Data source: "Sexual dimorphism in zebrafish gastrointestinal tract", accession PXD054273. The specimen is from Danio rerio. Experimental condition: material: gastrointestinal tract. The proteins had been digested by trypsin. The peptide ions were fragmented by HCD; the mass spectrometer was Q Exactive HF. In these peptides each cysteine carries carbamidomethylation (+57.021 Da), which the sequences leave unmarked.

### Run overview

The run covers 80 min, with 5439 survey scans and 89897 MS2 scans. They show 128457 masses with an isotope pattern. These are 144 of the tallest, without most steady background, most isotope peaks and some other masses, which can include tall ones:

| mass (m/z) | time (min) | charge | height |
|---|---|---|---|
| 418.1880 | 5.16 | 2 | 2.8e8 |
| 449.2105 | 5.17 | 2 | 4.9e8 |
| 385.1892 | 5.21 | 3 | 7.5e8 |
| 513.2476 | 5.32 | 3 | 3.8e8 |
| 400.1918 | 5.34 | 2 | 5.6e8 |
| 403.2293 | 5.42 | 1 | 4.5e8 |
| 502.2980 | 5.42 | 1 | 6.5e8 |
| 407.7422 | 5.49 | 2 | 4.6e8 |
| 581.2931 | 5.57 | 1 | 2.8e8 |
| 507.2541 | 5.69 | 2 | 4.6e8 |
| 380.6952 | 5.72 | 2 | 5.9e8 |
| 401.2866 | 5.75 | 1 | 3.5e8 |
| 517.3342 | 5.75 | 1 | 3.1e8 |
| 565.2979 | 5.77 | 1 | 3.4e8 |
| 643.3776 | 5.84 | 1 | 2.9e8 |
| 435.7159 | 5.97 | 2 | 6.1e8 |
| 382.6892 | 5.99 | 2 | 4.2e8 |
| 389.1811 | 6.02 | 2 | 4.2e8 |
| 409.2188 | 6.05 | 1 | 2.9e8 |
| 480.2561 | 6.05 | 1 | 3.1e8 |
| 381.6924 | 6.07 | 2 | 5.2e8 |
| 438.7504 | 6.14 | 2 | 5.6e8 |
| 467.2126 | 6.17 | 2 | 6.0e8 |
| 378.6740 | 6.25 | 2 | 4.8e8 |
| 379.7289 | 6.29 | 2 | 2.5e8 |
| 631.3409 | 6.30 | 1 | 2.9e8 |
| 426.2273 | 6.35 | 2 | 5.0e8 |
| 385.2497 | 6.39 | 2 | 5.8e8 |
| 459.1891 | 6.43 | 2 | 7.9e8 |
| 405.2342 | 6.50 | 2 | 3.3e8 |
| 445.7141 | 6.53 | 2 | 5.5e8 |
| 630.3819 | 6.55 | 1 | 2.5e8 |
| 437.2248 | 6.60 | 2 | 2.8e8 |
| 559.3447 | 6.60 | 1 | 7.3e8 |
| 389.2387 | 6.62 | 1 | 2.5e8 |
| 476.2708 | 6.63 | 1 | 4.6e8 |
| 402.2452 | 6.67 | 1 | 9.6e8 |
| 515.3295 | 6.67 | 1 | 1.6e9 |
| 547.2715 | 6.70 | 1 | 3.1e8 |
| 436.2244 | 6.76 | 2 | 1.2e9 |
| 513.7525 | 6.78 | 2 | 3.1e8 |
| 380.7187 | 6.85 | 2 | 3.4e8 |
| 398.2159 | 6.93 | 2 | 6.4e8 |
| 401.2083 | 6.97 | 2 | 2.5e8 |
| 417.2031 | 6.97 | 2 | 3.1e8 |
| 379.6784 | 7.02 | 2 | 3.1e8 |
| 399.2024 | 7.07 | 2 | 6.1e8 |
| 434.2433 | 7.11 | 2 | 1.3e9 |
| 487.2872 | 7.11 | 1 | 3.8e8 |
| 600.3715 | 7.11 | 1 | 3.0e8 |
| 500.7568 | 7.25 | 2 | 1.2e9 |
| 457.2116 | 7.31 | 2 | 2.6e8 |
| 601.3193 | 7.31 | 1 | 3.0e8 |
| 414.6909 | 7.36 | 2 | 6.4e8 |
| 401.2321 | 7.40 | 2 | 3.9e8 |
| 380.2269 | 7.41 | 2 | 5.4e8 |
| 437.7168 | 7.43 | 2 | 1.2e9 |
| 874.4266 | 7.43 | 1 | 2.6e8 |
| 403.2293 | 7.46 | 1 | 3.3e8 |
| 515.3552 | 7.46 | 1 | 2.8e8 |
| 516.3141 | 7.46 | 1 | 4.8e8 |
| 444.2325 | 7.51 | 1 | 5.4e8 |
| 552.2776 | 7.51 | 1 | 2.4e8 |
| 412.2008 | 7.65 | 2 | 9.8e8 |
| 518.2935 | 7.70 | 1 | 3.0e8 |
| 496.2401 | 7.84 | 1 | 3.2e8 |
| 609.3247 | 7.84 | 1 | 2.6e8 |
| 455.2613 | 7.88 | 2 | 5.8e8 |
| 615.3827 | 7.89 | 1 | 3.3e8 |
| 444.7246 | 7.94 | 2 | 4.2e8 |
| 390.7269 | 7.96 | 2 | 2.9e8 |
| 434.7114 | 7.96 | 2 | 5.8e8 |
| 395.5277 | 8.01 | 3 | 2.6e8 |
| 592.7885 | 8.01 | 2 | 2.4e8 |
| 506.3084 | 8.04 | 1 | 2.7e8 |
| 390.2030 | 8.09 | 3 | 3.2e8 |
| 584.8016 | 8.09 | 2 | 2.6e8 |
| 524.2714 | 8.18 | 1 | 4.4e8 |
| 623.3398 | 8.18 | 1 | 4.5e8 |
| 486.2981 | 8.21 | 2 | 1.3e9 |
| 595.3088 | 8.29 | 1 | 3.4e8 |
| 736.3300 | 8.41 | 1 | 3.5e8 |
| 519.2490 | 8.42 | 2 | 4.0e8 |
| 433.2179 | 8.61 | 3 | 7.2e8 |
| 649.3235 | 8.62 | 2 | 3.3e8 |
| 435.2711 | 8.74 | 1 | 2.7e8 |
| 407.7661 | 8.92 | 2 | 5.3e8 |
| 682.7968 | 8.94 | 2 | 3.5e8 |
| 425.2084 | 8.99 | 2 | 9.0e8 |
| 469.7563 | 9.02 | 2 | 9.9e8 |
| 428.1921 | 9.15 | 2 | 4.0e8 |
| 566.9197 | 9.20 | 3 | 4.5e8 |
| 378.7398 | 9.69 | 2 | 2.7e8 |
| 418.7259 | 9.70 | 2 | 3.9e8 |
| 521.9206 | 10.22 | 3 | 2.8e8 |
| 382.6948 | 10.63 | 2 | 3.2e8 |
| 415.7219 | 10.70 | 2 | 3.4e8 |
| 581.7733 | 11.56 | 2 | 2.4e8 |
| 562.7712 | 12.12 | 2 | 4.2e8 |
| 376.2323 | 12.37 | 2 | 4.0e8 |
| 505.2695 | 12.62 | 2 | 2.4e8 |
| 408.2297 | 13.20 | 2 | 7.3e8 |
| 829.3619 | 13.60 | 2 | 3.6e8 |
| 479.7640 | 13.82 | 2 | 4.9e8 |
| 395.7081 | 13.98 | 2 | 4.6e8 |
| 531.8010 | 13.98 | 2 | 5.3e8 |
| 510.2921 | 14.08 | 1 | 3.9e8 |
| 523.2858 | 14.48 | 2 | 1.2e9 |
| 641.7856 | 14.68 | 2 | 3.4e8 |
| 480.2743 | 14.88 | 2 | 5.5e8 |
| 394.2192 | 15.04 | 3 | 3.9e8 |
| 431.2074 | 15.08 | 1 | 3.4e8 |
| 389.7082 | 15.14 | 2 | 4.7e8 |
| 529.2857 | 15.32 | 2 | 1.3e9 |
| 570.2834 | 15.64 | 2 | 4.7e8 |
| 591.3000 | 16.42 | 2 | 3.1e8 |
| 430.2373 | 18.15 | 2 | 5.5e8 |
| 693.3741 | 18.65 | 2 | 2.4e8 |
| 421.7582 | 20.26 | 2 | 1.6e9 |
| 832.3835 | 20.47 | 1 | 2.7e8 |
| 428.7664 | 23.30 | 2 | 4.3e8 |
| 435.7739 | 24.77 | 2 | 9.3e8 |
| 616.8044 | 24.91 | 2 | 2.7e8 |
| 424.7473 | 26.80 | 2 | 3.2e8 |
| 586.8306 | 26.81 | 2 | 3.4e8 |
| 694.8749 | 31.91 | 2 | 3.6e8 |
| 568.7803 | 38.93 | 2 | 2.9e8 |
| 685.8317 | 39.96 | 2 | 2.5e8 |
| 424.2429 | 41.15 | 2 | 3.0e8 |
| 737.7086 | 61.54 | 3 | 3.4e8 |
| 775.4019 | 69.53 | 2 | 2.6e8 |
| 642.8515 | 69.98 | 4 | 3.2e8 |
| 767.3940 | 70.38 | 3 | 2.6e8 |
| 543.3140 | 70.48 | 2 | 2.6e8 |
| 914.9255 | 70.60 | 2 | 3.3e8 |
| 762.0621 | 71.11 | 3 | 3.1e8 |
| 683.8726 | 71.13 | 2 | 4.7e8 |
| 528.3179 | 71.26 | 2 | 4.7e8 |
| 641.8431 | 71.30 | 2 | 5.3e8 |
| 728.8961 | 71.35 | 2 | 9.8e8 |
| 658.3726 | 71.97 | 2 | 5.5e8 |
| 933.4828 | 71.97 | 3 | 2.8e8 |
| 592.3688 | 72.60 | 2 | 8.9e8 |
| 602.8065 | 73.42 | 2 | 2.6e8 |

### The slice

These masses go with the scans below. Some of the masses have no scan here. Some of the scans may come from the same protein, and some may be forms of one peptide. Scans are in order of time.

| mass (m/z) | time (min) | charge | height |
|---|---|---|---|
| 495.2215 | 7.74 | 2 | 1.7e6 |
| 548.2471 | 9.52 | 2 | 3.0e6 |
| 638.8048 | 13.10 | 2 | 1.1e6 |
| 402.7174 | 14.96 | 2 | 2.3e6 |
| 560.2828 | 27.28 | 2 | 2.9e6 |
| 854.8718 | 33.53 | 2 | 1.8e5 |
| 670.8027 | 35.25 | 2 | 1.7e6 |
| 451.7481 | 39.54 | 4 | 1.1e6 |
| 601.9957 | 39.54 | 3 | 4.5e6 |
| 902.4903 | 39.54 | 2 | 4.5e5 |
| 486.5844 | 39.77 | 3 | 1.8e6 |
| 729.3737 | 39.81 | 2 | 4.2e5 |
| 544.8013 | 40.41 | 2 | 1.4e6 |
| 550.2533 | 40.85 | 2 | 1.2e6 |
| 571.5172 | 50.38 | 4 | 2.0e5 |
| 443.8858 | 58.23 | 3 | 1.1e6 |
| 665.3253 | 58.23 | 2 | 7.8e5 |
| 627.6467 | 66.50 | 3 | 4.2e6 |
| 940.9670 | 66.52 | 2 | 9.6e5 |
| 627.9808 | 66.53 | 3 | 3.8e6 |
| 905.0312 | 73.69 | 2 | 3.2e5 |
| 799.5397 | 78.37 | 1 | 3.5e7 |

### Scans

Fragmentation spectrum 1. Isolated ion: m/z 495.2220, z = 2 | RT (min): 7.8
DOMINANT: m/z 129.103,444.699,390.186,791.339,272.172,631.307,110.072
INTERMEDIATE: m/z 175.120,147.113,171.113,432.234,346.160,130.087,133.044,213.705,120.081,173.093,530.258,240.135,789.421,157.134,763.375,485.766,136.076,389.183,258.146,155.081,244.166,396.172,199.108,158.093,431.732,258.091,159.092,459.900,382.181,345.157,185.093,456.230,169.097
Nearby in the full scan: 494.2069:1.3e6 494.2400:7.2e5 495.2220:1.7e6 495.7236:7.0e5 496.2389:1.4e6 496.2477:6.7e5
Assignment: TPCTEEPR
Match probability: 0.99
Matched peaks:
  133.04 C(cam) immonium
  158.09 y1-NH3
  171.11 a2
  175.12 y1
  199.11 b2
  272.17 y2
  396.17 y6^2
  444.70 y7^2
  530.26 y4
  631.31 y5
  791.34 y6

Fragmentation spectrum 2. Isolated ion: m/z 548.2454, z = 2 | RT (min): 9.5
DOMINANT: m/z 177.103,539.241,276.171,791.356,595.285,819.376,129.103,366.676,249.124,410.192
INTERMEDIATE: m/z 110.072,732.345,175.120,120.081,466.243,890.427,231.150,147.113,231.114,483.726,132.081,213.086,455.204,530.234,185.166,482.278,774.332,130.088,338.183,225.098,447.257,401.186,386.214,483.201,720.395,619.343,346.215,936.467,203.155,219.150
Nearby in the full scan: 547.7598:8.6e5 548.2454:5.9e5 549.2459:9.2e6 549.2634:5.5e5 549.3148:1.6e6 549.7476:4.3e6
Assignment: EFSHEQYR
Match probability: 0.99
Matched peaks:
  110.07 H immonium
  120.08 F immonium
  175.12 y1
  225.10 int SH
  249.12 a2
  338.18 y2
  366.68 y5^2
  401.19 y6-H2O^2
  410.19 y6^2
  466.24 y3
  483.20 b4-H2O
  483.73 y7^2
  539.24 precursor-H2O^2
  595.29 y4
  732.35 y5
  819.38 y6

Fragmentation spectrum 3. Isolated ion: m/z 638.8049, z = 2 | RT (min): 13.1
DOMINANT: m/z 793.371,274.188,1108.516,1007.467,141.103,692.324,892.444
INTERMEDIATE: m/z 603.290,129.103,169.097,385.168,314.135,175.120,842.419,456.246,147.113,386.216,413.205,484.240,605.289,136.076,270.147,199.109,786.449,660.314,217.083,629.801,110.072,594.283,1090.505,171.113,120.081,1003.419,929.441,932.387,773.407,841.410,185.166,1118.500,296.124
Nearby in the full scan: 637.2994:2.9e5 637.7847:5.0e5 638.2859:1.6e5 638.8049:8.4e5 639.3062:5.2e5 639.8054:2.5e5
Assignment: APTDVTSESDVR
Match probability: 0.99
Matched peaks:
  141.10 a2
  169.10 b2
  171.11 int PT-CO
  175.12 y1
  199.11 int PT
  217.08 int TD
  270.15 b3
  274.19 y2
  296.12 int PTD-H2O
  314.14 int PTD
  385.17 b4
  413.21 int PTDV
  456.25 a5
  484.24 b5
  594.28 y11-H2O^2
  603.29 y11^2
  605.29 y5
  629.80 precursor-H2O^2
  692.32 y6
  793.37 y7
  892.44 y8
  1003.42 b10
  1007.47 y9
  1090.51 y10-H2O
  1108.52 y10

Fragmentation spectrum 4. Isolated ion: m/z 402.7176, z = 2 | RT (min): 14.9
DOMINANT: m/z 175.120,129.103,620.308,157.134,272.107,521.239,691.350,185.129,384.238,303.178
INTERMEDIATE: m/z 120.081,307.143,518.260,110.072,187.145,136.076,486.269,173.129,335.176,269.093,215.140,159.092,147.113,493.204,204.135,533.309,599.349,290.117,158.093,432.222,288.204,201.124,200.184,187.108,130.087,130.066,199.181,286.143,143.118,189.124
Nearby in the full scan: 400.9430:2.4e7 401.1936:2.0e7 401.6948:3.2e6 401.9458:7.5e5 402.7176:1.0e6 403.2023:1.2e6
Assignment: LAVGEMGK
Match probability: 0.99
Matched peaks:
  129.10 y1-H2O
  130.09 y1-NH3
  147.11 y1
  157.13 a2
  185.13 b2
  187.11 y2-NH3
  204.14 y2
  335.18 y3
  521.24 y5
  620.31 y6
  691.35 y7

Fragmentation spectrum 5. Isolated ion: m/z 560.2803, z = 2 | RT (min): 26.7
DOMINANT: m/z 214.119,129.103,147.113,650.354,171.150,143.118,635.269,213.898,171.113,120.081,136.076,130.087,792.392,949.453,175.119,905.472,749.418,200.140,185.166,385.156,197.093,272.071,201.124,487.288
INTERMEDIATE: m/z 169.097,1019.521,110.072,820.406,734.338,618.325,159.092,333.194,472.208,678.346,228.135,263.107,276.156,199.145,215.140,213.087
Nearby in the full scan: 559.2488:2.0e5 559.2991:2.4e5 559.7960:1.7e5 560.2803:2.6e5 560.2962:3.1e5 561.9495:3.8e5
Assignment: AVEMAMGSPVK
Match probability: 0.99
Matched peaks:
  129.10 y1-H2O
  130.09 y1-NH3
  143.12 a2
  147.11 y1
  171.11 b2
  487.29 y5
  618.33 y6
  820.41 y8
  949.45 y9

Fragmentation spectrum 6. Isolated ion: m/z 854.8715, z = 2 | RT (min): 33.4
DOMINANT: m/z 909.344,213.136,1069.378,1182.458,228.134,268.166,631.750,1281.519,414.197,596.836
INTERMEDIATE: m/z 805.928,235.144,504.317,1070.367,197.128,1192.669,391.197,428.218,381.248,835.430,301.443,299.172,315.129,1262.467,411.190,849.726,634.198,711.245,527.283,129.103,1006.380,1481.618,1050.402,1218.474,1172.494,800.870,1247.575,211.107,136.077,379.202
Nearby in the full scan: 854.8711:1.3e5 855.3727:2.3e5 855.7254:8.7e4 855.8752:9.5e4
Assignment: INAEVLCPTCDCEK
Match probability: 0.99
Matched peaks:
  129.10 y1-H2O
  211.11 b2-NH3
  228.13 b2
  299.17 b3
  315.13 int NAE
  411.19 b4-NH3
  414.20 int NAEV
  428.22 b4
  527.28 b5
  634.20 int PTCDC
  711.25 y5
  909.34 y7
  1069.38 y8
  1182.46 y9
  1281.52 y10
  1481.62 y12

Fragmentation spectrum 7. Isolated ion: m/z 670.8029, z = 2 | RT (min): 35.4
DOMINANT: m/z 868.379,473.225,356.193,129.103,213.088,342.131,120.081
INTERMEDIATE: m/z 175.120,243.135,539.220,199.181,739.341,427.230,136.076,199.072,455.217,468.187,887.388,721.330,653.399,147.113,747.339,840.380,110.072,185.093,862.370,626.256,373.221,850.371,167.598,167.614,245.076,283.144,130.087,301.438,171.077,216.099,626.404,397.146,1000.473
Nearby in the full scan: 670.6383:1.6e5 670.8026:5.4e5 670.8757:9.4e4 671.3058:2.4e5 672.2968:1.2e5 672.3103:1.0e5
Assignment: GSDHAASLEPDEL
Match probability: 0.99
Matched peaks:
  110.07 H immonium
  243.14 y2-H2O
  342.13 int EPD
  397.15 b4
  455.22 y4-H2O
  468.19 b5
  473.23 y4
  539.22 b6
  626.26 b7
  721.33 b8-H2O
  739.34 b8
  850.37 b9-H2O
  868.38 b9

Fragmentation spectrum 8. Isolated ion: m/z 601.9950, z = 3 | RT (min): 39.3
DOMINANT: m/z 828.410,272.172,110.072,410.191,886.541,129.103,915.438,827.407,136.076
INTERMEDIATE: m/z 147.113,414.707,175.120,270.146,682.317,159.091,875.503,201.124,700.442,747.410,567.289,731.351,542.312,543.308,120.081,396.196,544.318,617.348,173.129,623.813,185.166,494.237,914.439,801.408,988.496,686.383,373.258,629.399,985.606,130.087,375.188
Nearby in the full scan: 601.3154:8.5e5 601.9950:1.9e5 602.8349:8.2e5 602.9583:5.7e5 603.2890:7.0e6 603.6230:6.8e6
Assignment: SGHETGIHVSVAAVALGAK
Match probability: 0.90
Matched peaks:
  110.07 H immonium
  129.10 y1-H2O
  130.09 y1-NH3
  147.11 y1
  201.12 y2-NH3
  410.19 b8^2
  494.24 b10-H2O^2
  623.81 b13^2
  629.40 y7
  682.32 b7
  700.44 y8
  886.54 y10
  985.61 y11

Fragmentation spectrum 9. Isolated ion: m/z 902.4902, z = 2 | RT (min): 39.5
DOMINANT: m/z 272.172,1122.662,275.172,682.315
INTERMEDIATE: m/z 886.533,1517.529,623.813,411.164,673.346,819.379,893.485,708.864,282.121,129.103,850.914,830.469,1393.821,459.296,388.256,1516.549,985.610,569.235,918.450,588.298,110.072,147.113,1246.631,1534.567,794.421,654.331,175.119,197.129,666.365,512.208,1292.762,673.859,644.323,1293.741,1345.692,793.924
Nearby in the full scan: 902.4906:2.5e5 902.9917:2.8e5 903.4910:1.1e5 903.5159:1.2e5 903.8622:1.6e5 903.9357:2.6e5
Same neutral mass as scan 8, in a different charge state and at about the same time. Recurring here: scan 8's b7, b13^2, y1, y10 and y11.
Assignment: SGHETGIHVSVAAVALGAK
Match probability: 0.99
Matched peaks:
  110.07 H immonium
  129.10 y1-H2O
  147.11 y1
  275.17 y3
  282.12 b3
  388.26 y4
  411.16 b4
  459.30 y5
  512.21 b5
  569.24 b6
  588.30 b12^2
  623.81 b13^2
  673.35 b14^2
  682.32 b7
  708.86 b15^2
  793.92 b17^2
  794.42 b17^2 iso1
  819.38 b8
  830.47 y17^2
  886.53 y10
  893.49 precursor-H2O^2
  918.45 b9
  985.61 y11
  1122.66 y12
  1246.63 b13
  1292.76 y14
  1345.69 b14
  1393.82 y15

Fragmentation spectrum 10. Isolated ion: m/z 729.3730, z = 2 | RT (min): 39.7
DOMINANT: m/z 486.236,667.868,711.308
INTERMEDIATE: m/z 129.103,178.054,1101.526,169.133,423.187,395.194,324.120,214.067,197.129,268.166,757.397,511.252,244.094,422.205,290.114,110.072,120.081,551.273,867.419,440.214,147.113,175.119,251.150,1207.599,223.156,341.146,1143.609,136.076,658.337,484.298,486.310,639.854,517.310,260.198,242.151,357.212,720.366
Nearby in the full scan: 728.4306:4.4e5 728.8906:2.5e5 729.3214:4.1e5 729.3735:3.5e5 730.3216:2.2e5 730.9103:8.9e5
Assignment: KDLPHSLEDFTR
Match probability: 0.90
Matched peaks:
  110.07 H immonium
  120.08 F immonium
  175.12 y1
  357.21 b3
  551.27 y9^2
  720.37 precursor-H2O^2
  867.42 y7
  1101.53 y9

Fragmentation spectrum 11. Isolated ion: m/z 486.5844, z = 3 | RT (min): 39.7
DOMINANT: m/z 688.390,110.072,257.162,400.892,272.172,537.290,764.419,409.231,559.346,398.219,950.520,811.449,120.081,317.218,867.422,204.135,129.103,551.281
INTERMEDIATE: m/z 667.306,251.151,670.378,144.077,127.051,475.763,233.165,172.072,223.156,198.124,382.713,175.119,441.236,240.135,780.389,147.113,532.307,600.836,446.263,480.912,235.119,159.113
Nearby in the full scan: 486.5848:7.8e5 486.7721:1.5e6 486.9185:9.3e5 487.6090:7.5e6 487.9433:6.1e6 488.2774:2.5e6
Assignment: KDLPHSLEDFTR
Match probability: 0.90
Matched peaks:
  110.07 H immonium
  120.08 F immonium
  175.12 y1
  480.91 precursor-NH3^3
  667.31 y5
  780.39 y6
  867.42 y7

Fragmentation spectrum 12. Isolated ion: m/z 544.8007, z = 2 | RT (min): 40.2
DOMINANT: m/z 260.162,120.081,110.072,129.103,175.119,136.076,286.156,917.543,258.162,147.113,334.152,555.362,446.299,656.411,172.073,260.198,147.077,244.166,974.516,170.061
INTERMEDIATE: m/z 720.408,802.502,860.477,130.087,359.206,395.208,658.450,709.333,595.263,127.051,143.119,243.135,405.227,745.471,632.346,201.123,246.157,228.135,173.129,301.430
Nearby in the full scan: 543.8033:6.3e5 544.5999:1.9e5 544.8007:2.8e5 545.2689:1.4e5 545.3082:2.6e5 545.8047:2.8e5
Assignment: GNDGSLVSVLK
Match probability: 0.99
Matched peaks:
  129.10 y1-H2O
  130.09 y1-NH3
  147.11 y1
  172.07 b2
  260.20 y2
  446.30 y4
  658.45 y6
  802.50 y8
  917.54 y9

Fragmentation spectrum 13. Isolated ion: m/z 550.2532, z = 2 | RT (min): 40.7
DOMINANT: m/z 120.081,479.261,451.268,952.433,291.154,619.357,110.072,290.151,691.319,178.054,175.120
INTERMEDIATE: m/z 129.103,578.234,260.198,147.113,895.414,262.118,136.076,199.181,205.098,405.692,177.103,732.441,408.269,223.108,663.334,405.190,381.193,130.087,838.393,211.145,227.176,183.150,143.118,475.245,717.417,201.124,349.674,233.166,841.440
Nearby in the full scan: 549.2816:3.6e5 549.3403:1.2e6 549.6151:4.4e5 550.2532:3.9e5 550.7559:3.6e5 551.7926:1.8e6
Assignment: FGGFLCNER
Match probability: 0.99
Matched peaks:
  120.08 F immonium
  175.12 y1
  177.10 a2
  205.10 b2
  262.12 b3
  578.23 y4
  691.32 y5
  838.39 y6
  895.41 y7
  952.43 y8

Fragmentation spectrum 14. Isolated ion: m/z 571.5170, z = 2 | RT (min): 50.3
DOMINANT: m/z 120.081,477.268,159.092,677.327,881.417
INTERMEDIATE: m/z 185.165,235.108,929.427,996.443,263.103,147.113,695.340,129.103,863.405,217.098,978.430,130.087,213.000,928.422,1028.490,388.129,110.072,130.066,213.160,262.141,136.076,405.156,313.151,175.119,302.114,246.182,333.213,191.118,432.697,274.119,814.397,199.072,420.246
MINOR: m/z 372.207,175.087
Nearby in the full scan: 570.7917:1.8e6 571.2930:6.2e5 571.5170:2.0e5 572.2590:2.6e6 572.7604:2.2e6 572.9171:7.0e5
Assignment: unidentified

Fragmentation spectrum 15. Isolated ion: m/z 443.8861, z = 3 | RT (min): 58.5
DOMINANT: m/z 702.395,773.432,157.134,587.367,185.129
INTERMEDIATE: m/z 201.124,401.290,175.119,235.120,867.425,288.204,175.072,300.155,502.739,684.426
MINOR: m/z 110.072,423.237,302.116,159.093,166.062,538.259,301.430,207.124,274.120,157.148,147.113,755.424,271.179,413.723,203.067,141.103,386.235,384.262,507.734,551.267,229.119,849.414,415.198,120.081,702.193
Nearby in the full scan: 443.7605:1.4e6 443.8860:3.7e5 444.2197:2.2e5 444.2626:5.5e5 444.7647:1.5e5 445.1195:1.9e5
Against scan 10, this peptide measures about 128.09 Da lighter. Shared peaks include scan 10's y1, y7 and y9^2. Moved by the same mass: scan 10's b3 to 229.12 (b2 here).
Assignment: DLPHSLEDFTR
Match probability: 0.99
Matched peaks:
  110.07 H immonium
  120.08 F immonium
  175.12 y1
  201.12 a2
  229.12 b2
  423.24 y3
  502.74 y8^2
  538.26 y4
  551.27 y9^2
  849.41 y7-H2O
  867.43 y7
Likely also present: LADWLIR, 2+, precursor 443.76. Ions: b2 185.13, y2 288.20, b3 300.16, y3 401.29, y4 587.37, y5 702.40, y6 773.43

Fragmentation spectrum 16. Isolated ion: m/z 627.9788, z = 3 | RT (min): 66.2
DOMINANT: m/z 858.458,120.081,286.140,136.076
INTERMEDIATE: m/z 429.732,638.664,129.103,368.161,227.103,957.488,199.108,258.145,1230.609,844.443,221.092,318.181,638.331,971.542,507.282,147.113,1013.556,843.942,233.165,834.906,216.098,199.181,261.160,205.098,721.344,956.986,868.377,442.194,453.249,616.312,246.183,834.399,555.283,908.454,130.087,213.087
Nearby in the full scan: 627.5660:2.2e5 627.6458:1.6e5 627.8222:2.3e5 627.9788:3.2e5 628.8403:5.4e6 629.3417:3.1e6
Assignment: GSDHAASLEPDELAELVK via the M+1 peak
Match probability: 0.60
Next best: TLRTDM(+15.99)EDLISSKDNK, probability 0.05; another sequence or form, probability 0.35
Matched peaks, taking the likeliest candidate:
  129.10 y1-H2O
  130.09 y1-NH3
  147.11 y1
  246.18 y2
  507.28 y9^2
  868.38 b9
  1013.56 y9

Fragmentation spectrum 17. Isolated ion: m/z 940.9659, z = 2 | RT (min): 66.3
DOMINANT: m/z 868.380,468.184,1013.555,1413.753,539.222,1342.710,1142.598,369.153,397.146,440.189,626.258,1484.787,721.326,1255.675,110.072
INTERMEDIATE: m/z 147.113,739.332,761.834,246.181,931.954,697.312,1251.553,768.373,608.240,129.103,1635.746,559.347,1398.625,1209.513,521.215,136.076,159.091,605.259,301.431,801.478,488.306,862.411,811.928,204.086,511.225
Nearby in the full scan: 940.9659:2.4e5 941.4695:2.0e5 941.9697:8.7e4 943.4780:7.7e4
Against scan 7, the neutral mass is about 540.33 Da heavier. Shared peaks include scan 7's b4, b5, b6, b7, b8 and b9. Shifted by that mass: scan 7's y4 to 1013.56 (y9 here).
Assignment: GSDHAASLEPDELAELVK
Match probability: 0.99
Matched peaks:
  110.07 H immonium
  129.10 y1-H2O
  147.11 y1
  246.18 y2
  369.15 a4
  397.15 b4
  440.19 a5
  468.18 b5
  488.31 y4
  511.23 a6
  521.22 b6-H2O
  539.22 b6
  559.35 y5
  605.26 b12^2
  608.24 b7-H2O
  626.26 b7
  697.31 b14^2
  721.33 b8-H2O
  739.33 b8
  761.83 b15^2
  801.48 y7
  868.38 b9
  931.95 precursor-H2O^2
  1013.56 y9
  1142.60 y10
  1209.51 b12
  1255.68 y11
  1342.71 y12
  1413.75 y13
  1484.79 y14
  1635.75 b16

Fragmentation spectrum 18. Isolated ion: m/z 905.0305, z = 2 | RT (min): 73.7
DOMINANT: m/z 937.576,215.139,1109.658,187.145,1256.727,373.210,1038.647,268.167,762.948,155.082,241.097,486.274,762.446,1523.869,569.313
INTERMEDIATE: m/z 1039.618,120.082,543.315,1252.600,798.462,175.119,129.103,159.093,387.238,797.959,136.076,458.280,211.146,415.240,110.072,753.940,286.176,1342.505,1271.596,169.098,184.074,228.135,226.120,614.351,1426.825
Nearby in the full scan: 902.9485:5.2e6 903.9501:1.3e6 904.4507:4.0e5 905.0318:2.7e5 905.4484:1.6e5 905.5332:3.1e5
Assignment: TIAPGLFATPLLAGLPEK
Match probability: 0.99
Matched peaks:
  120.08 F immonium
  129.10 y1-H2O
  155.08 int PG
  169.10 int AP
  187.15 a2
  211.15 int PL
  215.14 b2
  226.12 int APG
  268.17 b3-H2O
  286.18 b3
  373.21 y3
  486.27 int PGLFA
  543.32 y5
  614.35 y6
  753.94 y15-NH3^2
  762.45 y15^2
  762.95 y15^2 iso1
  797.96 y16^2
  798.46 y16^2 iso1
  937.58 y9
  1109.66 y11
  1256.73 y12
  1426.83 y14

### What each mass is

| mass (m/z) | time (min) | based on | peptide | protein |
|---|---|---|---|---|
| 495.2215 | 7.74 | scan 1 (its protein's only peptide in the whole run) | TPCTEEPR | zdhhc6 (rests on one peptide) |
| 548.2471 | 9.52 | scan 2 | EFSHEQYR | nansb |
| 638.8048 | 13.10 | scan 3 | APTDVTSESDVR | hsd17b10 |
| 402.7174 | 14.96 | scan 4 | LAVGEMGK | hsd17b10 |
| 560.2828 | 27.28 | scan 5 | AVEMAMGSPVK | nansb |
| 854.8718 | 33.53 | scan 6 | INAEVLCPTCDCEK | itgb4 |
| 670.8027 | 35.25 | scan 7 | GSDHAASLEPDEL | nansb |
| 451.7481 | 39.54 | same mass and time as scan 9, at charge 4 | SGHETGIHVSVAAVALGAK | nansb |
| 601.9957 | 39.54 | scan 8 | SGHETGIHVSVAAVALGAK | nansb |
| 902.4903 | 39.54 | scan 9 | SGHETGIHVSVAAVALGAK | nansb |
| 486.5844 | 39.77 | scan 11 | KDLPHSLEDFTR | hsd17b10 |
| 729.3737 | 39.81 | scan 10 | KDLPHSLEDFTR | hsd17b10 |
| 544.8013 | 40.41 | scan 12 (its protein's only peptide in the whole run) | GNDGSLVSVLK | vma21 (rests on one peptide) |
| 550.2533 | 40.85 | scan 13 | FGGFLCNER | itgb4 |
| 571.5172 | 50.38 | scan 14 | unlabelled | - |
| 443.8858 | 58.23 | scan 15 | DLPHSLEDFTR | hsd17b10 |
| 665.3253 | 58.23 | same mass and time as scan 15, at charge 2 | DLPHSLEDFTR | hsd17b10 |
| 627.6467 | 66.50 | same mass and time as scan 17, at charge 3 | GSDHAASLEPDELAELVK | nansb |
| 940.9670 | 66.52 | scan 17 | GSDHAASLEPDELAELVK | nansb |
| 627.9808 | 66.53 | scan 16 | GSDHAASLEPDELAELVK via the M+1 peak (uncertain) | nansb, if the peptide is right |
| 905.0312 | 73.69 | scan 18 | TIAPGLFATPLLAGLPEK | hsd17b10 |
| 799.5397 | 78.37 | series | likely a PEG-type polymer or detergent, one of a series with steps of C2H4O | - |

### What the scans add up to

- Scans 2, 5, 7, 8, 9 and 17: 5 peptides of N-acetylneuraminate-9-phosphate synthase (nansb, Q5U3W7). These scans cover residues 89-96, 215-233, 247-264 and 268-278 of its 352 residues. Scan 16 may belong here too.
- Scans 3, 4, 10, 11, 15 and 18: 5 peptides of 3-hydroxyacyl-CoA dehydrogenase type-2 (hsd17b10, Q5XJS8). These scans cover residues 60-71, 104-115, 130-137 and 194-211 of its 260 residues.
- Scans 6 and 13: 2 peptides of Integrin beta-4 isoform X1 (itgb4, A0AC58G6C8). These scans cover residues 446-459 and 546-554 of its 1979 residues.